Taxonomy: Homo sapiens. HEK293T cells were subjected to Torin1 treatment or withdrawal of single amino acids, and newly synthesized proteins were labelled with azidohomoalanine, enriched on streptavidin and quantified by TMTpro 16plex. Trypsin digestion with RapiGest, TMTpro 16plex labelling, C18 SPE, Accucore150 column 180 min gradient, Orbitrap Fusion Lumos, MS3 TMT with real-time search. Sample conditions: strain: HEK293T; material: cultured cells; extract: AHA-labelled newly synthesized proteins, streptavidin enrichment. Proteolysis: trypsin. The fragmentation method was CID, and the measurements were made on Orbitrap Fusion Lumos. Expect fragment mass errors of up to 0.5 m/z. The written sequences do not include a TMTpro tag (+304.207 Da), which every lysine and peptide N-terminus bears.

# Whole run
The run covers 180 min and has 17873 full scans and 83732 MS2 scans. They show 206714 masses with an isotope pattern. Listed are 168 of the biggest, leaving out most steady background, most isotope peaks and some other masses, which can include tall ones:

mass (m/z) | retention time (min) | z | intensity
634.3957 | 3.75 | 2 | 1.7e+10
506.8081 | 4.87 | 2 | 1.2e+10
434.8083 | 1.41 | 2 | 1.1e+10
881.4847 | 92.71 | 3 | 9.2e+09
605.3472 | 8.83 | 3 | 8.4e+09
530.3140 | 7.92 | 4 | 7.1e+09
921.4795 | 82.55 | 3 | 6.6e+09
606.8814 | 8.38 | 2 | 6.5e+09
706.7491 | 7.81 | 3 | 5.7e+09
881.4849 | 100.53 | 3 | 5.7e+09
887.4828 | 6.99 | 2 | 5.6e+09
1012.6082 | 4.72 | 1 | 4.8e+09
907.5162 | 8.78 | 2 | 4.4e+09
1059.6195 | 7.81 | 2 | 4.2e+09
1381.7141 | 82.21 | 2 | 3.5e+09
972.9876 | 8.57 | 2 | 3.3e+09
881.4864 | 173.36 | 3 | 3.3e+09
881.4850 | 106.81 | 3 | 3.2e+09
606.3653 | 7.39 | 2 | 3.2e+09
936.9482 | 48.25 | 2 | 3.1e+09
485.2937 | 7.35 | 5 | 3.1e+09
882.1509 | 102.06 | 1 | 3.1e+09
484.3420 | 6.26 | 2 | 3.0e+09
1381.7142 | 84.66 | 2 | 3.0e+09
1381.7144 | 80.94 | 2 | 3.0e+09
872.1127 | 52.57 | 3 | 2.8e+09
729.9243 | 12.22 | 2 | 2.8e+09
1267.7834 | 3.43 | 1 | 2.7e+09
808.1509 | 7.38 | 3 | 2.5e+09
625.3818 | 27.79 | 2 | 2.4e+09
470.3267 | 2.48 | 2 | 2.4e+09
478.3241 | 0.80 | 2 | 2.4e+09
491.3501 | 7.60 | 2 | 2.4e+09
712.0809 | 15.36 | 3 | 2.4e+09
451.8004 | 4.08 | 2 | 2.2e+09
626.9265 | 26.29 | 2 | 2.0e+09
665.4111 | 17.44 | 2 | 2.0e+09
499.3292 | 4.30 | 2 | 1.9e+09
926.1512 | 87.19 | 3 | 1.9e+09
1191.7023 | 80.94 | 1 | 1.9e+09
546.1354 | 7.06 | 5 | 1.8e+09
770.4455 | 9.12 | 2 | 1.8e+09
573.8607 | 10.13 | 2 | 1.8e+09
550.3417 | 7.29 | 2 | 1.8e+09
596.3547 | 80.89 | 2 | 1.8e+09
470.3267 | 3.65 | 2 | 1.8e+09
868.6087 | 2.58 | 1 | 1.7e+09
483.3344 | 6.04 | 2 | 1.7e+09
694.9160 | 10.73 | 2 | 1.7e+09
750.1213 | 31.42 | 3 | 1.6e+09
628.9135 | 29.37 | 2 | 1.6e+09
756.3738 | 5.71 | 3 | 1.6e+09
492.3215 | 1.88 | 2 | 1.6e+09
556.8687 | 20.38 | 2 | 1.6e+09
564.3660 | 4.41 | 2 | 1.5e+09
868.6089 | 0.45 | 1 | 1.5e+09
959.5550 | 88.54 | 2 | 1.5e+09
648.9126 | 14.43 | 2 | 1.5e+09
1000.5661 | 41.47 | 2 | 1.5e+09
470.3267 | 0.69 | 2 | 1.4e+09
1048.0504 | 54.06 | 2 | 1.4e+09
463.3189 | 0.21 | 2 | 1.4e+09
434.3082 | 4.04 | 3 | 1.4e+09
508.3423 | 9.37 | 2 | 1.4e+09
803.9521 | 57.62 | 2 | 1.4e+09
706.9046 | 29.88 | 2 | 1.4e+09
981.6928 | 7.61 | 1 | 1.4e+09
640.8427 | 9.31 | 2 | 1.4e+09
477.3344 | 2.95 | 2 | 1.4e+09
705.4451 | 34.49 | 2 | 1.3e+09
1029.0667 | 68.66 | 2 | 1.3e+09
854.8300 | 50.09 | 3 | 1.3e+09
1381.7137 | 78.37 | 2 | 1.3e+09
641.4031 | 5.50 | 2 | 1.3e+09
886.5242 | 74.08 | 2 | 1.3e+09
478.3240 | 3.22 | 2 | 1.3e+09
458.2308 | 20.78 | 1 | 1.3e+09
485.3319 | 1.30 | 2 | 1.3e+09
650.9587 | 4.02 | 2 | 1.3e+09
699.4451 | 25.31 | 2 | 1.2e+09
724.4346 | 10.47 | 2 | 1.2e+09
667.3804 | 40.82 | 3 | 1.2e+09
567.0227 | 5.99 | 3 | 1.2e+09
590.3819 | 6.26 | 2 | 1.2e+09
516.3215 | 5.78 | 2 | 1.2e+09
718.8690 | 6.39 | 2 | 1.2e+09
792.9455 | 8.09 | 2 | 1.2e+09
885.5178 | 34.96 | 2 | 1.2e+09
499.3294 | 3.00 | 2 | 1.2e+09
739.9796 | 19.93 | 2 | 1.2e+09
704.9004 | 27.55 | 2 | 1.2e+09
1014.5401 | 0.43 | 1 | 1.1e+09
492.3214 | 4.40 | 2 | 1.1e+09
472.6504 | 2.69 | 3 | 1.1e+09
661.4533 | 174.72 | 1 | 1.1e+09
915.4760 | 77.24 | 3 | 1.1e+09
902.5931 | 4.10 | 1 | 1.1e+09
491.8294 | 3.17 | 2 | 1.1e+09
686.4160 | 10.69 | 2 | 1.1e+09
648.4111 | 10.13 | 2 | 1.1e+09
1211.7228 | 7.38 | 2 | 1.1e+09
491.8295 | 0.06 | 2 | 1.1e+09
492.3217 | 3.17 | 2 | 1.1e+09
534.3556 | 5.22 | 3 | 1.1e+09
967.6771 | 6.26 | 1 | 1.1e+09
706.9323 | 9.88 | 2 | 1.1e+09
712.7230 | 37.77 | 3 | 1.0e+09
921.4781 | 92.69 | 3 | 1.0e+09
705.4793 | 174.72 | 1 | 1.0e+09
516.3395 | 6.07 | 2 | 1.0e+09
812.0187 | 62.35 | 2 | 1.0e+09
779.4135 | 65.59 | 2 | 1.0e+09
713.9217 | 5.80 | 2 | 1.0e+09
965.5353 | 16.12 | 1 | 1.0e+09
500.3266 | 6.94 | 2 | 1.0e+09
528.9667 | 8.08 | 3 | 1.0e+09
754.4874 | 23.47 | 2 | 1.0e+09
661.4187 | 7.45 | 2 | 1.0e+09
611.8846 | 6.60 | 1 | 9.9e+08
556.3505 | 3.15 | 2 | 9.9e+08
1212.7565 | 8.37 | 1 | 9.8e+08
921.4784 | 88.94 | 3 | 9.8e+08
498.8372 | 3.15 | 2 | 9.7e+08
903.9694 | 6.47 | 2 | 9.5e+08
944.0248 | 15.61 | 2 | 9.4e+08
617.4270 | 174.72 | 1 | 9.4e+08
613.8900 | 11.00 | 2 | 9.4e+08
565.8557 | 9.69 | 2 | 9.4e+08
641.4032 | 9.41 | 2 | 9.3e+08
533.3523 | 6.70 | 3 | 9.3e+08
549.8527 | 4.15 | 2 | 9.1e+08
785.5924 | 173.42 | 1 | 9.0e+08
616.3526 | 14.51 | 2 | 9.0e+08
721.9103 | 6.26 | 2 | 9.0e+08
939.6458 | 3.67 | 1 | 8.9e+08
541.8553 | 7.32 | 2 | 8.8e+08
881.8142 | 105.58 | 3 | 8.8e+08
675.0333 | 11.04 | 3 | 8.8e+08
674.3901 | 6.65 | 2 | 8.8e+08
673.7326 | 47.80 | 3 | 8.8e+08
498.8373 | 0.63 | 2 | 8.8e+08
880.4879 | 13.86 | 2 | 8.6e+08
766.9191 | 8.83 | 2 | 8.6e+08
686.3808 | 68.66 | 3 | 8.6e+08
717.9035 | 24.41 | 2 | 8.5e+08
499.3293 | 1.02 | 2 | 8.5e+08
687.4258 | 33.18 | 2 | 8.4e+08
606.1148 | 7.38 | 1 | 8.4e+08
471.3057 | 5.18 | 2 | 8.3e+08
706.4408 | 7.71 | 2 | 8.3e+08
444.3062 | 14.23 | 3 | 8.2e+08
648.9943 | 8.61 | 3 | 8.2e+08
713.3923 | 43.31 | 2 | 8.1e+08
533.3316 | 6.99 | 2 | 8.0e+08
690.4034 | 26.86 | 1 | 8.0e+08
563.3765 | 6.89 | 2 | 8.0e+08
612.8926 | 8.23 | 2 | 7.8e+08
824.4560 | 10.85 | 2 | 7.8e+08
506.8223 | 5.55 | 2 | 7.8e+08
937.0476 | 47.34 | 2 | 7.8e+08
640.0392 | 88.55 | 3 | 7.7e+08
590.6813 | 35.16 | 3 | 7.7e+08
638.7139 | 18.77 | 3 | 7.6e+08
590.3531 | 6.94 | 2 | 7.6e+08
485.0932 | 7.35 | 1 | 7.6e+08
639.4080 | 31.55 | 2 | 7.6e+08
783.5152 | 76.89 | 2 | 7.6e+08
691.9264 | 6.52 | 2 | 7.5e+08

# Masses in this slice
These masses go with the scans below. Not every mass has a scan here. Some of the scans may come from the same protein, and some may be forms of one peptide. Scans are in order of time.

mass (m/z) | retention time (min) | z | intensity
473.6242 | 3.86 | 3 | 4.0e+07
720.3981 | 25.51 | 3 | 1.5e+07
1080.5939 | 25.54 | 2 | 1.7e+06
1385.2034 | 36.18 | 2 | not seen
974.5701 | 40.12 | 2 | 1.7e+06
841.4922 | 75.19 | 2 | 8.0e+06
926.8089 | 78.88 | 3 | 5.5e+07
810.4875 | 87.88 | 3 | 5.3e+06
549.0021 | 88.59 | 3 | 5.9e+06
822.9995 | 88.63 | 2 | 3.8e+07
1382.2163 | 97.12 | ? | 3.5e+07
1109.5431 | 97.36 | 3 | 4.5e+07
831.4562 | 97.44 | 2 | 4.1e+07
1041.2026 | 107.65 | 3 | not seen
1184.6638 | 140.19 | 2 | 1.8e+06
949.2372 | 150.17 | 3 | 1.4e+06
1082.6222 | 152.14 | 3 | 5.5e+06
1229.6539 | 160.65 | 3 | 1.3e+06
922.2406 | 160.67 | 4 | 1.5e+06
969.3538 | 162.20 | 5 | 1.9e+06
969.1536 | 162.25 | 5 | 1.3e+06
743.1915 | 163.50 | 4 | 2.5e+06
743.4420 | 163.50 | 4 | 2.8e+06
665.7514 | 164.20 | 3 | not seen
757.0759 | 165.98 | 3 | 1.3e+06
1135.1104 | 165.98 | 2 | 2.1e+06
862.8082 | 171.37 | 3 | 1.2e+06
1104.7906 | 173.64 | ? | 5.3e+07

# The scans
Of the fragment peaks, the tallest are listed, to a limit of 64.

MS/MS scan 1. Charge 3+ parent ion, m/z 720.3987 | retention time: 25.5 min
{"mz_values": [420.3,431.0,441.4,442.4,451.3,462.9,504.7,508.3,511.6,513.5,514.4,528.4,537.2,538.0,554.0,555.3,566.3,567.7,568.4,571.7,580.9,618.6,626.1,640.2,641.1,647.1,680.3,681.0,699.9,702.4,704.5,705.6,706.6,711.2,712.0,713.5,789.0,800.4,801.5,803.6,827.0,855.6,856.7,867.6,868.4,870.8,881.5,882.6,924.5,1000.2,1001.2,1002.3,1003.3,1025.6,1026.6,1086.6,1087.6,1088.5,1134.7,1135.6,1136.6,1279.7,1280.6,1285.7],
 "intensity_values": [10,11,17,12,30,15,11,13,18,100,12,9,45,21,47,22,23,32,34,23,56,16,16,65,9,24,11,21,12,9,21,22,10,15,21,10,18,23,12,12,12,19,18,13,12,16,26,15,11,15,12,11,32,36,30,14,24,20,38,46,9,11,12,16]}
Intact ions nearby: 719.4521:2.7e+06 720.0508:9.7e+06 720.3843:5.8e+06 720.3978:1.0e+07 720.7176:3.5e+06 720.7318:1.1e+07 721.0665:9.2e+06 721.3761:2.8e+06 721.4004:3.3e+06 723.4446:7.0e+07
Fragment assignments:
mz,ion
451.3,y1 +K
566.3,y2 +D
713.5,y3 +F
800.4,y4 +S
1025.6,y6 +PQ
513.5,y6^2
618.6,y8^2 +PL
647.1,y9^2 +G
704.5,b3 +HYV
867.6,b4 +Y
924.5,b5 +G
462.9,b5^2
511.6,b6^2 +P
1134.7,b7 +L
567.7,b7^2
680.3,b9^2 +PQ
801.5,y4 iso1
Top hit: HYVYGPLPQSFDK (confidence 99%)

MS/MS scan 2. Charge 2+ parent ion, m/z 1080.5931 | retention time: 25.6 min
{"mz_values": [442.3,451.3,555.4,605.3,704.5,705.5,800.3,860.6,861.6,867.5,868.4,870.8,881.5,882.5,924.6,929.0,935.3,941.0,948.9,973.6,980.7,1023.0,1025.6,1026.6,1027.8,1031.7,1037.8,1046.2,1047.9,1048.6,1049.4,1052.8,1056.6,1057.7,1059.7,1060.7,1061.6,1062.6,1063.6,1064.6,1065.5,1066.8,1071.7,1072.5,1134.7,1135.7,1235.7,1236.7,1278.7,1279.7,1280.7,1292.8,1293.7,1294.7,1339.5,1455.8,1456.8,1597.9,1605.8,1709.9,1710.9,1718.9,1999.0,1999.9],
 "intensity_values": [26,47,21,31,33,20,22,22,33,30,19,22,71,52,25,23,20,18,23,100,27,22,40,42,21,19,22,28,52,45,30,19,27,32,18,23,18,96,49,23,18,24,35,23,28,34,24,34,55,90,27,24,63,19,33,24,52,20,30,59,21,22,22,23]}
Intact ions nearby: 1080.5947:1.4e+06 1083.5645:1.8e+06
Relative to scan 1, this peptide measures about 1.00 Da heavier. Recurring here: that scan's b3, b4, b5, b7, y1 and y4.
Fragment assignments:
mz,ion
451.3,y1 +K
800.3,y4 +SFD
1026.6,y6 +PQ[Deamidated]
1236.7,y8 +PL
1293.7,y9 +G
1456.8,y10 +Y
1718.9,y12 +YV
442.3,b1 +H
605.3,b2 +Y
704.5,b3 +V
867.5,b4 +Y
924.6,b5 +G
1134.7,b7 +PL
1709.9,b12
1071.7,precursor-18^2
705.5,b3 iso1
868.4,b4 iso1
1027.8,y6 iso1
1294.7,y9 iso1
1710.9,b12 iso1
Top hit: HYVYGPLPQ[Deamidated]SFDK (confidence 55%); or HYVYGPLPQSFDK at M+1 (confidence 35%)

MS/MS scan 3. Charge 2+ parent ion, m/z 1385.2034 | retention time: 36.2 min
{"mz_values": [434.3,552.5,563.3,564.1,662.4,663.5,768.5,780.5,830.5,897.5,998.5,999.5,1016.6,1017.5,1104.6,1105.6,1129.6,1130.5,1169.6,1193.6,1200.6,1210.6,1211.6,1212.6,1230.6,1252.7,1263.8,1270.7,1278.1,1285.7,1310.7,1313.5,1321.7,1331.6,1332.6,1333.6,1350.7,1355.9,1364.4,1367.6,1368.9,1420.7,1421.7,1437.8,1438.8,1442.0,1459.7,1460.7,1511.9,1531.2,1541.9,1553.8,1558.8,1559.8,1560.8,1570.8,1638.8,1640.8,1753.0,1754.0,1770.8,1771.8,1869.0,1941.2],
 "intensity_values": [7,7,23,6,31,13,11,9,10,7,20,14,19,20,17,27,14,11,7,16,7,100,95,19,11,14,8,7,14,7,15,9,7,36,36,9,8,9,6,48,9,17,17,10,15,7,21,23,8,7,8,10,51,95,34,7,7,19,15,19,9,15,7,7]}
Fragment assignments:
mz,ion
552.5,y2 +TK
768.5,y4 +SE
897.5,y5 +E
1210.6,y8 +PDT
1438.8,y10 +Q[Deamidated]V
1553.8,y11 +D
1640.8,y12 +S
1754.0,y13 +L
1869.0,y14 +D
563.3,b2 +EE
662.4,b3 +V
830.5,b5 +PA
1016.6,b7 +AD
1129.6,b8 +L
1331.6,b10 +SD
1460.7,b11 +Q[Deamidated]
1559.8,b12 +V
1771.8,b14 +PD
1193.6,y8-17
1420.7,y10-18
1541.9,b12-18
1638.8,b13-18
998.5,y6 or b7-18
663.5,b3 iso1
1130.5,b8 iso1
1211.6,y8 iso1
1332.6,b10 iso1
1560.8,b12 iso1
Top hit: EEVPAADLSDQ[Deamidated]VPDTESETK (confidence 75%); or EEVPAADLSDQVPDTESETK at M+1 (confidence 15%)

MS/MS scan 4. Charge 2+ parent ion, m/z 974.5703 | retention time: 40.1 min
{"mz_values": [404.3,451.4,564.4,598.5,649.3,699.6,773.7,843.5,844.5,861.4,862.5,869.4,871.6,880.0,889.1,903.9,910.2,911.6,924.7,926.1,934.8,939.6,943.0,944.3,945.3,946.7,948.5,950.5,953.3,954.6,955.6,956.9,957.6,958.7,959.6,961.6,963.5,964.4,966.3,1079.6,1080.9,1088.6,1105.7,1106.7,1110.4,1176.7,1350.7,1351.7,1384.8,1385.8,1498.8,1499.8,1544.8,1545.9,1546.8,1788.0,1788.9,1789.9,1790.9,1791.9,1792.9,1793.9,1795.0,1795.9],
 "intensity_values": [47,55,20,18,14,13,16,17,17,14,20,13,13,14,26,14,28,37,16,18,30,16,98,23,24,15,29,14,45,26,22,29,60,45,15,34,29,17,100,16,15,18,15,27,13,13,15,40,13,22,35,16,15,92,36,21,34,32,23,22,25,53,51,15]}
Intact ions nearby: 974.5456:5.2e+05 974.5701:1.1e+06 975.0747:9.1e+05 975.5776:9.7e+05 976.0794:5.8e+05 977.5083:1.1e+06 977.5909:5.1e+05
Fragment assignments:
mz,ion
451.4,y1 +K
564.4,y2 +L
934.8,y6
1105.7,y8 +GN
1544.8,y12
404.3,b1 +V
843.5,b5
1384.8,b11
1088.6,y8-17
Top hit: VPINDGNGEAILK (confidence 60%); or VLSHQDDTALLK (confidence 25%)

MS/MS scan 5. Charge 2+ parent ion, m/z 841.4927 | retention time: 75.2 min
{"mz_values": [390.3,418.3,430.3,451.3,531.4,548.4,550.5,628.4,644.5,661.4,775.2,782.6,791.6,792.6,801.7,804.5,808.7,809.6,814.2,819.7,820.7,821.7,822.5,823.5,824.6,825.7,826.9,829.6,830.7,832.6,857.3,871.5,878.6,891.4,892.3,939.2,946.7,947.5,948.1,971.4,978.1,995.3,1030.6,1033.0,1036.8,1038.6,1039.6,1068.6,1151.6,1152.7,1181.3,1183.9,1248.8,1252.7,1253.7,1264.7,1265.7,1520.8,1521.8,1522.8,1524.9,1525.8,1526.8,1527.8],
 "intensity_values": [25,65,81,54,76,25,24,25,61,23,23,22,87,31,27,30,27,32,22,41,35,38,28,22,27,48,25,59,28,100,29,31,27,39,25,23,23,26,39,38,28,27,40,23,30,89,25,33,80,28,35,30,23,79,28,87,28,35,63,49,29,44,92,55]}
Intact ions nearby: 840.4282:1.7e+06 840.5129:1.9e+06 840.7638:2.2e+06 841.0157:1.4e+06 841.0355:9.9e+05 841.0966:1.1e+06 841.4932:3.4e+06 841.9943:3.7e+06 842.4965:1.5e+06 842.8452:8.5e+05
Fragment assignments:
mz,ion
430.3,y4
804.5,y8
891.4,y9 +S
1038.6,y10 +F
1151.6,y11 +L
1264.7,y12 +L
418.3,b1 +L
531.4,b2 +L
644.5,b3 +L
791.6,b4 +F
878.6,b5 +S
1036.8,b7 +SA
1252.7,b9 +TD
628.4,y6-18
390.3,a1
832.6,precursor-18^2
792.6,b4 iso1
892.3,y9 iso1
1039.6,y10 iso1
1152.7,y11 iso1
1253.7,b9 iso1
1265.7,y12 iso1
Top hit: LLLFSSATDAAIR (confidence 99%)

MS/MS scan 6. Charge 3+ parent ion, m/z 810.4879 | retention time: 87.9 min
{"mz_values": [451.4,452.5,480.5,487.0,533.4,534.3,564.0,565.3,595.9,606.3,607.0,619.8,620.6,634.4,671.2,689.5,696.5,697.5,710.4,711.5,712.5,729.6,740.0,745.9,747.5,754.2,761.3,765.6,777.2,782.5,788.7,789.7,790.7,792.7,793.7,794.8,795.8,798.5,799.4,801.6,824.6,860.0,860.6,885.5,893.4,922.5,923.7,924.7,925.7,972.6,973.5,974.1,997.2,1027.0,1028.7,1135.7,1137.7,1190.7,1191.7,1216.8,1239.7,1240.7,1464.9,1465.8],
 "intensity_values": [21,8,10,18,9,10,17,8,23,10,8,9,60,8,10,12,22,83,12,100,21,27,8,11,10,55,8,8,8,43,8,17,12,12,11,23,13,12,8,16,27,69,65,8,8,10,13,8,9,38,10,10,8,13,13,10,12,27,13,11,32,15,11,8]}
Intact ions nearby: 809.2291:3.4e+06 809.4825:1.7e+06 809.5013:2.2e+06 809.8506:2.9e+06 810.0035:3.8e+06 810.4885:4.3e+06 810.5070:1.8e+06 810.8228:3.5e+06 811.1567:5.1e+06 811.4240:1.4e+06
Fragment assignments:
mz,ion
451.4,y1 +K
711.5,y3 +PY
824.6,y4 +L
923.7,y5 +V
1190.7,y8 +PGL
595.9,y8^2
729.6,y11^2 +PGL
885.5,y14^2 +LAQ
972.6,b6
487.0,b6^2
564.0,b8^2 +PG
1239.7,b9 +L
620.6,b9^2
697.5,b11^2 +PG
754.2,b12^2 +L
860.0,b14^2 +VL
452.5,y1 iso1
712.5,y3 iso1
924.7,y5 iso1
973.5,b6 iso1
1191.7,y8 iso1
1240.7,b9 iso1
Top hit: FHALAQPGLPGLVLPYK (confidence 99%)

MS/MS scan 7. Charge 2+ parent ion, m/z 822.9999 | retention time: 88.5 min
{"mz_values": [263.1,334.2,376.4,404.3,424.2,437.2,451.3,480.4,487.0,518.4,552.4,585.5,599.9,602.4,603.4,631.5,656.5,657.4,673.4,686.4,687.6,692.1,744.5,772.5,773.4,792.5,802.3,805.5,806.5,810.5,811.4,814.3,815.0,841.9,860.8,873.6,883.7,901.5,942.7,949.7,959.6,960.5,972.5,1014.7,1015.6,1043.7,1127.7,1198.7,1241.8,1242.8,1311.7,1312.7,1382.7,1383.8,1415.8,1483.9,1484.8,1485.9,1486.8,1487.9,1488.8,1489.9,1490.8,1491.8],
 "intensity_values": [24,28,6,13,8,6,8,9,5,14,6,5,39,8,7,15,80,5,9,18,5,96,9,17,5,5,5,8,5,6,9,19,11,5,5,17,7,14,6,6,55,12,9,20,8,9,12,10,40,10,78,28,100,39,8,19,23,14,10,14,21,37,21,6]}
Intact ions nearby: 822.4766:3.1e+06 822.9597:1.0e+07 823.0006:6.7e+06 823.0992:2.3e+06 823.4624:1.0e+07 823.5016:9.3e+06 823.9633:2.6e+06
Fragment assignments:
mz,ion
602.4,y6
673.4,y7 +A
772.5,y8 +V
901.5,y9 +E
451.3,y9^2
1014.7,y10 +L
1127.7,y11 +I
1241.8,y12 +N
404.3,b1 +V
518.4,b2 +N
631.5,b3 +I
744.5,b4 +L
873.6,b5 +E
1043.7,b7 +VA
585.5,y6-17
883.7,y9-18
376.4,a1
814.3,precursor-18^2
773.4,y8 iso1
1015.6,y10 iso1
1242.8,y12 iso1
Top hit: VNILEVASGAVLR (confidence 99%)

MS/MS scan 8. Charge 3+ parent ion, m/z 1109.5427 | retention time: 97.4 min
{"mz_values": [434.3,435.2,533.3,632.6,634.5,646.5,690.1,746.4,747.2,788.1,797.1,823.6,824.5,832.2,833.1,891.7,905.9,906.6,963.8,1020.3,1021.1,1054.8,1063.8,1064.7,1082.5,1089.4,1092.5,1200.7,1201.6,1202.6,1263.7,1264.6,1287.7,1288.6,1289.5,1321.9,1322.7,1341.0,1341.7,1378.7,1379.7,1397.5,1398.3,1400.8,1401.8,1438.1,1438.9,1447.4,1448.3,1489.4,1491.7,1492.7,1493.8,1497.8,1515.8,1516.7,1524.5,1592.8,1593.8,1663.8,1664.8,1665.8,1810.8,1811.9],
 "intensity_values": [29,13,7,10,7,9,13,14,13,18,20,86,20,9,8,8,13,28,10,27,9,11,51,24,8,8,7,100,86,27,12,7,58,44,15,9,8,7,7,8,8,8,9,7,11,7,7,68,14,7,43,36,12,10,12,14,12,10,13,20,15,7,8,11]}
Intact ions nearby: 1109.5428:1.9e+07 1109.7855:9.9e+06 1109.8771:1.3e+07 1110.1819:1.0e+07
Fragment assignments:
mz,ion
434.3,y4
533.3,y5 +V
646.5,y6 +L
1201.6,y11
1288.6,y12 +S
1401.8,y13 +L
1516.7,y14 +D
634.5,b3 +SLE
891.7,b5 +QE
1263.7,b8 +DQE
1378.7,b9 +D
1491.7,b10 +I
746.4,b10^2
1592.8,b11 +T
797.1,b11^2
1810.8,b13 +AF
905.9,b13^2
963.8,b14^2 +D
1020.3,b15^2 +L
1063.8,b16^2 +S
1341.0,b21^2
1397.5,b22^2 +L
1447.4,b23^2 +V
1497.8,b24^2 +T
1054.8,b16-18^2
1438.1,b23-18^2
1524.5,b25-18^2
823.6,y15-18^2 or b12-18^2
1663.8,b12 or y15
1202.6,y11 iso1
1264.6,b8 iso1
1289.5,y12 iso1
1379.7,b9 iso1
1492.7,b10 iso1
1811.9,b13 iso1
Top hit: SLEQEDQEDITAFDLSPDN[Deamidated]EVLVTASR (confidence 50%); or SLEQEDQ[Deamidated]EDITAFDLSPDNEVLVTASR (confidence 25%); or SLEQ[Deamidated]EDQEDITAFDLSPDNEVLVTASR (confidence 10%); or other (confidence 15%)

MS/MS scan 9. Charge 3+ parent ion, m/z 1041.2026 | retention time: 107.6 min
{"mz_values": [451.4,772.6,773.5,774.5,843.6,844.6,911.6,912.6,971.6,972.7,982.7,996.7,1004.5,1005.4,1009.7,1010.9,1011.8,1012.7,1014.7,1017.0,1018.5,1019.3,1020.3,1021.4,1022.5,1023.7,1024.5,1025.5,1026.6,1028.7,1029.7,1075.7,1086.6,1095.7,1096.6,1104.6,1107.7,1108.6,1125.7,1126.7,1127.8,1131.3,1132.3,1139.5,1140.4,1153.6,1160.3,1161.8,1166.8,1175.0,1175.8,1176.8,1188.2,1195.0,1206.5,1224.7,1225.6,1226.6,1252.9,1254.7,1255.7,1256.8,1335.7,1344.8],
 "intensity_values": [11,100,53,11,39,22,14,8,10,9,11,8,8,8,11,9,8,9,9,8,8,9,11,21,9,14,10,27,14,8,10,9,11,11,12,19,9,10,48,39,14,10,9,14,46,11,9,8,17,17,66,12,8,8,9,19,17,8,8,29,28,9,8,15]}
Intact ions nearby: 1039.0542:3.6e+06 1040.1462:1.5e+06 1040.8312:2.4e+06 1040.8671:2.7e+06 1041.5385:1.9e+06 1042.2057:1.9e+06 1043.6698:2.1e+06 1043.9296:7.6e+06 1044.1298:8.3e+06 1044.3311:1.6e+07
Fragment assignments:
mz,ion
772.6,y7
843.6,y8 +A
971.6,y10 +GA
1086.6,y11 +D
911.6,b5
1012.7,b6 +T
1125.7,b7 +I
1254.7,b8 +E
1018.5,b15^2
1104.6,b17^2 +DG
1140.4,b18^2 +A
1175.8,b19^2 +A
1344.8,b22^2 +PQL
1107.7,b7-18
1108.6,b7-17
1009.7,b15-18^2
1095.7,b17-18^2
1131.3,b18-18^2
1166.8,b19-18^2
773.5,y7 iso1
844.6,y8 iso1
912.6,b5 iso1
1126.7,b7 iso1
1255.7,b8 iso1
Top hit: SDYQLTIEPLLEQ[Deamidated]EADGAAPQLTASR (confidence 65%); or SDYQLTIEPLLEQEADGAAPQLTASR at M+1 (confidence 15%); or SDYQ[Deamidated]LTIEPLLEQEADGAAPQLTASR (confidence 5%)

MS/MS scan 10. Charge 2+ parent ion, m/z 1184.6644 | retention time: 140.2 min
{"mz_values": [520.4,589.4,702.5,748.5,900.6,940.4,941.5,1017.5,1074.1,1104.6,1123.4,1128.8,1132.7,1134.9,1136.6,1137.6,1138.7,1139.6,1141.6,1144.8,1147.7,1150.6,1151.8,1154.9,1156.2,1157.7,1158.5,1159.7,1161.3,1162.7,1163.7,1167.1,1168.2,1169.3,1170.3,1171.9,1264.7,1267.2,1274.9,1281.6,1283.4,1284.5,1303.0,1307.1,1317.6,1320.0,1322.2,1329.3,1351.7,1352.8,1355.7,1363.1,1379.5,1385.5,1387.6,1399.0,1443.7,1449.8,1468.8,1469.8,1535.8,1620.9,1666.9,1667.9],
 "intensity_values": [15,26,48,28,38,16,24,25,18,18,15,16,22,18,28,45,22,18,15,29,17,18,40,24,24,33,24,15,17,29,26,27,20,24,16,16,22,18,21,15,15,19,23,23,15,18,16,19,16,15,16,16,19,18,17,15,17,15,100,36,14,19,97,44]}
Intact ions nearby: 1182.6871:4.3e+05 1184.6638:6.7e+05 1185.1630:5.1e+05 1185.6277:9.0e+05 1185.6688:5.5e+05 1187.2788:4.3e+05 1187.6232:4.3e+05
Fragment assignments:
mz,ion
520.4,y4
748.5,y6 +LD
1017.5,y9 +PGD
1104.6,y10 +S
1468.8,y14
1666.9,y16 +PT
589.4,b3 +GIN
702.5,b4 +L
900.6,b6 +PT
1151.8,b9 +PPG
1264.7,b10 +L
1351.7,b11 +S
1620.9,b14 +PGD
1352.8,b11 iso1
1469.8,y14 iso1
1667.9,y16 iso1
Top hit: GINLPTPPGLSPGDLDVFVR (confidence 90%)

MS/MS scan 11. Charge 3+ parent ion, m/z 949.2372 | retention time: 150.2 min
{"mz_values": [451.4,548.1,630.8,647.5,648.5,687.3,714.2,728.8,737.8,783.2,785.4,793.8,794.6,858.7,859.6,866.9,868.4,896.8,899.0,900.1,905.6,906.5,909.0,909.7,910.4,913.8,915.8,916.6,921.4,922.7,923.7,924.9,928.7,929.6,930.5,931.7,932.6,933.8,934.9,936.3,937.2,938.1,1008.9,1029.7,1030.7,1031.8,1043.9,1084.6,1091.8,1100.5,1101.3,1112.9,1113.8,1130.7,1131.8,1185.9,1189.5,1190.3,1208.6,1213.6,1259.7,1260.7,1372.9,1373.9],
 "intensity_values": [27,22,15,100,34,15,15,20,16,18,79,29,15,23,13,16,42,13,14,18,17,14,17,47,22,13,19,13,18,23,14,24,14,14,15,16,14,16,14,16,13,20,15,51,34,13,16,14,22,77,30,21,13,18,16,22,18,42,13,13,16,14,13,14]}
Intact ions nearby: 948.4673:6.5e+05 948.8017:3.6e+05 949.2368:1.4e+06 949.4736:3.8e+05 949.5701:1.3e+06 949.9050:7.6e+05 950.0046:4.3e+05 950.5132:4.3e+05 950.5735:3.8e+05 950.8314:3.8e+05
Fragment assignments:
mz,ion
451.4,y1 +K
647.5,y3 +PV
1029.7,y7
1130.7,y8 +T
1043.9,b17^2
1100.5,b18^2 +I
687.3,b10^2 or y10^2
737.8,b11^2 or y11^2
785.4,b12-18^2 or y12-18^2
858.7,b13^2 or y13-18^2
1259.7,y9 or b9
1372.9,y10 or b10
648.5,y3 iso1
1030.7,y7 iso1
1131.8,y8 iso1
Top hit: LLPVGQTVFITIETPDGIPVK (confidence 99%)

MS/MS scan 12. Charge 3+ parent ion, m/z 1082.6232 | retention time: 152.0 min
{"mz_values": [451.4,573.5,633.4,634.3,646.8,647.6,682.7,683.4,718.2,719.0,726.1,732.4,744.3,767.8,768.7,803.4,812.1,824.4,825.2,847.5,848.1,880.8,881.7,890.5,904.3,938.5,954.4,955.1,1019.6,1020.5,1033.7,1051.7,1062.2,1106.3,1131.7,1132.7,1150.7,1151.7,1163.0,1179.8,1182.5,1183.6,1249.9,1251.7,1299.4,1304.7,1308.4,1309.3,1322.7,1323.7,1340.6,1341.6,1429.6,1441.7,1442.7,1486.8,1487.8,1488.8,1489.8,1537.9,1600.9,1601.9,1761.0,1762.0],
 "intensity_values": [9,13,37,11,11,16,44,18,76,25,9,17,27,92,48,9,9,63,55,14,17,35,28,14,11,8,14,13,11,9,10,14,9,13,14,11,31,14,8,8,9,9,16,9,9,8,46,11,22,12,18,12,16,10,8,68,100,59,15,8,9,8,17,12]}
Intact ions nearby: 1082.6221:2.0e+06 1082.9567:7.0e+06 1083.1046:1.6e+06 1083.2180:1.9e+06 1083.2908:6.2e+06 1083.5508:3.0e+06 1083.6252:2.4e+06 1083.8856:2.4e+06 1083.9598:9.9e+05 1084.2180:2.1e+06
Fragment assignments:
mz,ion
1486.8,y11
1322.7,y22^2
767.8,b12^2
824.4,b13^2 +L
880.8,b14^2 +L
1106.3,b18^2
848.1,b5 or y5
Top hit: TVPVFESVEAAVLLPEEPVSQLGVK (confidence 60%); or other (confidence 40%)

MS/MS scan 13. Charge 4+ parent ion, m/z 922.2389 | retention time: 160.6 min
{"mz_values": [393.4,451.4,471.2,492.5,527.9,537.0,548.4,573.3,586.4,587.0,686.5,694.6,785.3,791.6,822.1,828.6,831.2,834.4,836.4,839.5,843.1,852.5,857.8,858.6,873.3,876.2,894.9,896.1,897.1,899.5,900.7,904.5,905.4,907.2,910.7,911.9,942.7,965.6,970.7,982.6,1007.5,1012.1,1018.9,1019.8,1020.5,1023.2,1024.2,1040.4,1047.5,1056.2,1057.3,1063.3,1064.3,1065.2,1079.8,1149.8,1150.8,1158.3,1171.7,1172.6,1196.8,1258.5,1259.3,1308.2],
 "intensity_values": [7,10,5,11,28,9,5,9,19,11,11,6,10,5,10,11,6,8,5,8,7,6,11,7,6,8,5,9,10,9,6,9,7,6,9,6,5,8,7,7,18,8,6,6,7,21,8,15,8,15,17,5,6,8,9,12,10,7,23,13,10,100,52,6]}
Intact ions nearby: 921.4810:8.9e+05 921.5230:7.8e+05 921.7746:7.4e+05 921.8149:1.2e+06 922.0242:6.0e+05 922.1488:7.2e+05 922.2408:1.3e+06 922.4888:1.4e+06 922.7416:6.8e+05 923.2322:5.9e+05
Fragment assignments:
mz,ion
828.6,y7
942.7,y8 +N
1023.2,y18^2
1079.8,y19^2 +I
1258.5,y22^2 +PEM
573.3,b3 +GPN
686.5,b4 +L
1171.7,b9
471.2,y4-18
965.6,y17-18^2
1172.6,b9 iso1
Top hit: GPNLVESAVPEMIPPTLFGLTEFNPEIQVSR (confidence 90%)

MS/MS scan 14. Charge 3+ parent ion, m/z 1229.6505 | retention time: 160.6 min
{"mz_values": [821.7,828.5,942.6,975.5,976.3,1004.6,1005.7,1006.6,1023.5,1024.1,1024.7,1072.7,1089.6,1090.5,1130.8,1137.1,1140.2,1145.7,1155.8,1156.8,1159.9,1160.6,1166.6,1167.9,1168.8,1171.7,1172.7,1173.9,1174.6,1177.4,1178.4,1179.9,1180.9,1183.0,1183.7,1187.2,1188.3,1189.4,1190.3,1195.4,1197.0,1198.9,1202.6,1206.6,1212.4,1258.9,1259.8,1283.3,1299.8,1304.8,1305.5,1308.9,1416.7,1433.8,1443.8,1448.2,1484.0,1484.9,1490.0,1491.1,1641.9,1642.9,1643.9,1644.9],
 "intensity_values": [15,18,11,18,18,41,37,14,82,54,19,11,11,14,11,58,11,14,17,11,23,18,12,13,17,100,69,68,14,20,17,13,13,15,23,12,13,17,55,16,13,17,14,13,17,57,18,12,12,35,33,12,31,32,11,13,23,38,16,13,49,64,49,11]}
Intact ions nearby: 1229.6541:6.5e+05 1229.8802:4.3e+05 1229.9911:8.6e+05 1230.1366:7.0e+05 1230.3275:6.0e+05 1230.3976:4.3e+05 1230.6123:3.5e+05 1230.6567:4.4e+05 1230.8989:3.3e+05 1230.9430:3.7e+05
Compared with scan 13, this peptide measures about 1.00 Da heavier. Shared peaks include that scan's b9, y7, y18^2 and y22^2.
Fragment assignments:
mz,ion
828.5,y7
1090.5,y9 +FN[Deamidated]
1433.8,y12 +LTE
975.5,y17^2
1023.5,y18^2 +P
1145.7,y20^2 +MI
1258.9,y22^2 +PE
1072.7,b8
1171.7,b9 +V
1641.9,b13
1202.6,y10-17
1172.7,b9 iso1
Top hit: GPNLVESAVPEMIPPTLFGLTEFN[Deamidated]PEIQVSR (confidence 50%); or other (confidence 50%)

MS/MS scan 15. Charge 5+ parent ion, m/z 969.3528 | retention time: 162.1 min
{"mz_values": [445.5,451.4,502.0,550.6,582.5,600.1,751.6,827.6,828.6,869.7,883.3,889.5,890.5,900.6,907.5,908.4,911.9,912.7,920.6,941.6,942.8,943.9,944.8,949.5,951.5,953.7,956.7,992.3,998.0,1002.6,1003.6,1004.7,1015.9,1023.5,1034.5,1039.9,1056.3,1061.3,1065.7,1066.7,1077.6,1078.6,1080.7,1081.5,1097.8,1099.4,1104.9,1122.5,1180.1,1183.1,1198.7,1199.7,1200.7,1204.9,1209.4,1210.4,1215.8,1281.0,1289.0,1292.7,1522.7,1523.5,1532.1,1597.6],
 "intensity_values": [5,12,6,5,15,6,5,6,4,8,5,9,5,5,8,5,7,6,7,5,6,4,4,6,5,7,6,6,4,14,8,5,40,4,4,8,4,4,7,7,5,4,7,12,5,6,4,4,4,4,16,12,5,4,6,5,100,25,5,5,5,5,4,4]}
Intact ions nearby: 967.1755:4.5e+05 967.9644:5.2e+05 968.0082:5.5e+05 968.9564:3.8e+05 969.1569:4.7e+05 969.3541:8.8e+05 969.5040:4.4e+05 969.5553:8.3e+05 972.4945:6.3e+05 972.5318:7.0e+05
Fragment assignments:
mz,ion
451.4,y1 +K
582.5,y2 +M
953.7,y15^2
889.5,b6
1002.6,b7 +L
1198.7,b9 +PV
890.5,b6 iso1
1003.6,b7 iso1
1199.7,b9 iso1
Top hit: AVDVAELPVPPGFPPIQGLEATKPTQQSLVGVLETAMK at M+2 (confidence 55%); or other (confidence 45%)

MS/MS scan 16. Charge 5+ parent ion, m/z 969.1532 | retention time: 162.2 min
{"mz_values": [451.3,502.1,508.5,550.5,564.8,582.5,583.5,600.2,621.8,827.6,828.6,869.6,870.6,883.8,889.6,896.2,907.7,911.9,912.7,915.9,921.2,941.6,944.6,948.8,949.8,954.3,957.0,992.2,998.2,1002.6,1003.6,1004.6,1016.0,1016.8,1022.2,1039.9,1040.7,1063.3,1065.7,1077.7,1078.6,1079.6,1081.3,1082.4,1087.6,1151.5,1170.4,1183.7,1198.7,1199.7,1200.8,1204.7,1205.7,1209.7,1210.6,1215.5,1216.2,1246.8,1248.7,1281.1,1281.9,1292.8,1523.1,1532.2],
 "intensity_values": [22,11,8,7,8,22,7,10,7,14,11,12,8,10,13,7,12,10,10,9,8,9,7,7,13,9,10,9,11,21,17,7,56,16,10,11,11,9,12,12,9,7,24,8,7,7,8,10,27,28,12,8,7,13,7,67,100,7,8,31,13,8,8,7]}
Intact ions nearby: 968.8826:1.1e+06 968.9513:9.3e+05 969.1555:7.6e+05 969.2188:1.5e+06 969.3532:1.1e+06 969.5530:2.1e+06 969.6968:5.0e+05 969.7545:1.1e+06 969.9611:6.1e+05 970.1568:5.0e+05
Fragment assignments:
mz,ion
451.3,y1 +K
582.5,y2 +M
1215.5,y29^3
889.6,b6
1002.6,b7 +L
550.5,b8^2 +P
1198.7,b9 +V
1077.7,y7-18
583.5,y2 iso1
1003.6,b7 iso1
1078.6,y7-18 iso1
Top hit: AVDVAELPVPPGFPPIQGLEATKPTQQSLVGVLETAMK at M+1 (confidence 50%); or other (confidence 50%)

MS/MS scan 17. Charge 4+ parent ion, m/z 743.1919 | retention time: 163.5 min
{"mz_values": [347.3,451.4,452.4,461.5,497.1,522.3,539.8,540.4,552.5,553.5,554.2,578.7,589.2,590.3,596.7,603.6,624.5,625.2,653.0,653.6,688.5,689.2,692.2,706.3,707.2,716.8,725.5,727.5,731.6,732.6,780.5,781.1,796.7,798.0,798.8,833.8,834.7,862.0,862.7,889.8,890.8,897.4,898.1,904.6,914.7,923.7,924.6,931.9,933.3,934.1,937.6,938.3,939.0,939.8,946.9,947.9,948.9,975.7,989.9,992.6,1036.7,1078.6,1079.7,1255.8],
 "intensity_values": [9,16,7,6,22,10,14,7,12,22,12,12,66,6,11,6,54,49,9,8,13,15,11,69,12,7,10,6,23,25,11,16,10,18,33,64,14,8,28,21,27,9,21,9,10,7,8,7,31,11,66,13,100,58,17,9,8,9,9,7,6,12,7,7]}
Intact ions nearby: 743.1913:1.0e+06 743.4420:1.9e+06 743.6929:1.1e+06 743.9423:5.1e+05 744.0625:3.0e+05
Fragment assignments:
mz,ion
347.3,y3 +GDR
589.2,y5 +LE
1078.6,y7 +GK
539.8,y7^2
653.0,y9^2 +LL
688.5,y10^2 +A
780.5,y12^2 +AL
862.0,y13^2 +Y
897.4,y14^2 +A
933.3,y15^2 +A
989.9,y16^2 +I
716.8,y18^3 +VA
992.6,b6
553.5,b7^2 +I
624.5,b9^2 +AA
706.3,b10^2 +Y
798.0,b12^2 +AL
833.8,b13^2 +A
946.9,b15^2 +LL
904.6,b5-17
732.6,b11-18^2
937.6,b15-18^2
497.1,y11^3 or b6^2
590.3,y5 iso1
1079.7,y7 iso1
Top hit: RPYTVAIAAYALALLGKLEGDR (confidence 99%)

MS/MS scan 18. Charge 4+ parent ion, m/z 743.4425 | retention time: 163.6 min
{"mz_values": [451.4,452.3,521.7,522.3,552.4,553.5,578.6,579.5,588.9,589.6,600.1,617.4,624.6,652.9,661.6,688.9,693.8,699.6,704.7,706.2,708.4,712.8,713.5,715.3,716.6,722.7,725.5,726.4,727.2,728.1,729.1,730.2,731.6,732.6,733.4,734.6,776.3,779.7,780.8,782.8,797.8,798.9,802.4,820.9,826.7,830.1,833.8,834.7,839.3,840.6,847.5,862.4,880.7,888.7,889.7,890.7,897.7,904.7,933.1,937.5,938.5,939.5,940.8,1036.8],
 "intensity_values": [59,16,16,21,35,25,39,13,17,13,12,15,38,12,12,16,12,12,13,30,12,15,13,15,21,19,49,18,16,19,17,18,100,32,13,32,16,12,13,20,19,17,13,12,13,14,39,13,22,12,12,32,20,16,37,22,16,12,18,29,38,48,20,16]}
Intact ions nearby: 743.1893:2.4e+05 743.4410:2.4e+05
Fragment assignments: no assignments
Top hit: no peptide assigned

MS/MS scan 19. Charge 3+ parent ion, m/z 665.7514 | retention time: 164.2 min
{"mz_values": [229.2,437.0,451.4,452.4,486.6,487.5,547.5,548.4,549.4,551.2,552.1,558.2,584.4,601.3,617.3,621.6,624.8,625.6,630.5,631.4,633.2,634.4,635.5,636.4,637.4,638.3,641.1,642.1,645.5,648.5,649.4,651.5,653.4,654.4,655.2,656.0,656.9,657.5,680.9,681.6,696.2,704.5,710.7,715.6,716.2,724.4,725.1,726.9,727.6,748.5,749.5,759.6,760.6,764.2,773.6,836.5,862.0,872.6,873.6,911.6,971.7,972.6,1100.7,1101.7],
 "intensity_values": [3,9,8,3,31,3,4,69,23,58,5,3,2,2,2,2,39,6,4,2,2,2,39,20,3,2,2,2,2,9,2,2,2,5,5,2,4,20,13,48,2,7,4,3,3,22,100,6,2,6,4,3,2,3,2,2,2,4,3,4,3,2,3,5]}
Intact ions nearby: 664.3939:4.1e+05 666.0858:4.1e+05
Fragment assignments:
mz,ion
451.4,y1 +K
548.4,y2 +P
635.5,y3 +S
748.5,y4 +I
630.5,b3 +IIV
759.6,b4 +E
872.6,b5 +L
437.0,b5^2
971.7,b6 +V
486.6,b6^2
1100.7,b7 +E
551.2,b7^2
624.8,b8^2 +F
680.9,b9^2 +I
724.4,b10^2 or y10-17^2
452.4,y1 iso1
549.4,y2 iso1
636.4,y3 iso1
749.5,y4 iso1
972.6,b6 iso1
Top hit: IIVELVEFISPK (confidence 99%)

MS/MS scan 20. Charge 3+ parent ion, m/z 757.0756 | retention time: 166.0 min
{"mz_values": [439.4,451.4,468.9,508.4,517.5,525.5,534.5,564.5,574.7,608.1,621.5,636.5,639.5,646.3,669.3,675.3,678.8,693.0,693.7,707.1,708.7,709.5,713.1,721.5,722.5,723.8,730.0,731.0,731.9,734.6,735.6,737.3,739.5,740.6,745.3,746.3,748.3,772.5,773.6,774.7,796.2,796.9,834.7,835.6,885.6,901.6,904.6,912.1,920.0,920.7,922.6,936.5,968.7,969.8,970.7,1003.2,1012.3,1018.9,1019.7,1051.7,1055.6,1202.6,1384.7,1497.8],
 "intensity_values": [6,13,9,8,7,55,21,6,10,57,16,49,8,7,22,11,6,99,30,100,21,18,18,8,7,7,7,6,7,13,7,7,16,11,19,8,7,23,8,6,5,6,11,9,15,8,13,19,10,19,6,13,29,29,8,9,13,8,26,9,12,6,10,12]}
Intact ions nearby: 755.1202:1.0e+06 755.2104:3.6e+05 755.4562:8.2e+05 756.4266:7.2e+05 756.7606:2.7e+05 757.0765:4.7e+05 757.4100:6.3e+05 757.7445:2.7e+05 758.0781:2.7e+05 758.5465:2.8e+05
Fragment assignments:
mz,ion
675.3,y6
772.5,y7 +P
885.6,y8 +I
1055.6,y10 +GI
1202.6,y11 +F
534.5,b8^2
608.1,b9^2 +F
636.5,b10^2 +G
1384.7,b11 +I
693.0,b11^2
1497.8,b12 +I
912.1,b15^2 +PDI
968.7,b16^2 +I
1012.3,b17^2 +S
936.5,b7-18
1003.2,b17-18^2
773.6,y7 iso1
Top hit: SSTDTASIFGIIPDIISLD (confidence 90%)

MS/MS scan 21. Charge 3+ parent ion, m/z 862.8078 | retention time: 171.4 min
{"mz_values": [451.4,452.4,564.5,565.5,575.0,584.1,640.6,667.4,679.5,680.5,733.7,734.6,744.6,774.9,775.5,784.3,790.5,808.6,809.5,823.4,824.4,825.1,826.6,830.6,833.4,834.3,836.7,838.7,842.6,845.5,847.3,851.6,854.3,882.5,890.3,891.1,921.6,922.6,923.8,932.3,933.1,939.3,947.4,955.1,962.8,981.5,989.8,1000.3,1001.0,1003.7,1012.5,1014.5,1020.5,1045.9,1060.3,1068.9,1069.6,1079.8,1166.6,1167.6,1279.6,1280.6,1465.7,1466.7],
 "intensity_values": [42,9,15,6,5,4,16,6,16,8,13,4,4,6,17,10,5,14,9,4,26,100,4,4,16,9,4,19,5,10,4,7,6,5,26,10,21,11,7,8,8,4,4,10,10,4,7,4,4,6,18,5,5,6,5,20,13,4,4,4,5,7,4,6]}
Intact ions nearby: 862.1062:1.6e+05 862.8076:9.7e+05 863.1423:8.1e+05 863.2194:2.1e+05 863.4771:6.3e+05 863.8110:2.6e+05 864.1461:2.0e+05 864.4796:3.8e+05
Fragment assignments:
mz,ion
451.4,y1 +K
564.5,y2 +L
679.5,y3 +D
808.6,y4 +E
921.6,y5 +I
1020.5,y6 +V
667.4,b3 +SQF
1166.6,b7
1279.6,b8 +L
640.6,b8^2
1465.7,b9 +W
733.7,b9^2
784.3,b10^2 +T
833.4,b11^2 +V
890.3,b12^2 +I
1068.9,b15^2 +EDL
790.5,y4-18
838.7,y11-18^2
774.9,b10-18^2
824.4,b11-18^2
452.4,y1 iso1
565.5,y2 iso1
680.5,y3 iso1
809.5,y4 iso1
922.6,y5 iso1
Top hit: SQFPESWLWTVIEDLK (confidence 99%)

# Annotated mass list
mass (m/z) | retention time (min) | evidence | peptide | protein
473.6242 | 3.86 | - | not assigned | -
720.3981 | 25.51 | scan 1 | HYVYGPLPQSFDK | COX4I1
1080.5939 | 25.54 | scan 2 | HYVYGPLPQ[Deamidated]SFDK (uncertain) | COX4I1
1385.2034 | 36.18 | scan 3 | EEVPAADLSDQ[Deamidated]VPDTESETK (uncertain) | C3 of Bos taurus, a contaminant
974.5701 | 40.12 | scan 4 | VPINDGNGEAILK (uncertain) | C3 of Bos taurus, a contaminant, if the peptide is right
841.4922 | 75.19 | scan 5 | LLLFSSATDAAIR | TBL3
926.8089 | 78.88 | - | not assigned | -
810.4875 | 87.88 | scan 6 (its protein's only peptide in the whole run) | FHALAQPGLPGLVLPYK | CDT1 (rests on one peptide)
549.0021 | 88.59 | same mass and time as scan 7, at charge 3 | VNILEVASGAVLR | TBL3
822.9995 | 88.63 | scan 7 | VNILEVASGAVLR | TBL3
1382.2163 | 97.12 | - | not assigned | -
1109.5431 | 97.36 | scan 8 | SLEQEDQEDITAFDLSPDN[Deamidated]EVLVTASR (only a guess) | TBL3, if the peptide is right
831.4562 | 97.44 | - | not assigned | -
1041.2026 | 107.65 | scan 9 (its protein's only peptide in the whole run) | SDYQLTIEPLLEQ[Deamidated]EADGAAPQLTASR (uncertain) | CDT1 (rests on one peptide)
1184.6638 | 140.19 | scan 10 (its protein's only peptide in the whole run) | GINLPTPPGLSPGDLDVFVR | CC2D1A (rests on one peptide)
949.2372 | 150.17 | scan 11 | LLPVGQTVFITIETPDGIPVK | C3 of Bos taurus, a contaminant
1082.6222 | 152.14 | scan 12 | TVPVFESVEAAVLLPEEPVSQLGVK (uncertain) | TBL3, if the peptide is right
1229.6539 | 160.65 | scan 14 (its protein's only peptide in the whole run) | GPNLVESAVPEMIPPTLFGLTEFN[Deamidated]PEIQVSR (uncertain) | RCC1L, if the peptide is right (rests on one peptide)
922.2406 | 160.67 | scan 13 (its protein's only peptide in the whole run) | GPNLVESAVPEMIPPTLFGLTEFNPEIQVSR | RCC1L (rests on one peptide)
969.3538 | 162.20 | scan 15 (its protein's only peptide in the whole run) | AVDVAELPVPPGFPPIQGLEATKPTQQSLVGVLETAMK at M+2 (uncertain) | CC2D1A, if the peptide is right (rests on one peptide)
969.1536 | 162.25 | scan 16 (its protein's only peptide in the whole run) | AVDVAELPVPPGFPPIQGLEATKPTQQSLVGVLETAMK at M+1 (uncertain) | CC2D1A, if the peptide is right (rests on one peptide)
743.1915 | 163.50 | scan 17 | RPYTVAIAAYALALLGKLEGDR | C3 of Bos taurus, a contaminant
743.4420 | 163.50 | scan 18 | not assigned | -
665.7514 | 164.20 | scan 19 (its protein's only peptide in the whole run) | IIVELVEFISPK | NGLY1 (rests on one peptide)
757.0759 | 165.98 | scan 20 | SSTDTASIFGIIPDIISLD | PIAS1
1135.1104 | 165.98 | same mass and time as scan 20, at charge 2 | SSTDTASIFGIIPDIISLD | PIAS1
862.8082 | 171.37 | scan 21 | SQFPESWLWTVIEDLK | C3 of Bos taurus, a contaminant
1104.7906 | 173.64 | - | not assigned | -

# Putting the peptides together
- Scans 3, 11, 17 and 21: 4 peptides of Complement C3 (C3, Q2UVX4, Bos taurus), a common contaminant. These scans cover residues 155-175, 763-778, 959-978 and 1184-1205 of its 1661 residues. Scan 4 may belong here too.
- Scans 5 and 7: 2 peptides of Transducin beta-like protein 3 (TBL3, Q12788). These scans cover residues 47-59 and 166-178 of its 808 residues. Scans 8 and 12 may belong here too.
- Scans 6 and 9: 2 peptides of DNA replication factor Cdt1 (CDT1, Q9H211). These scans cover residues 173-189 and 265-290 of its 546 residues.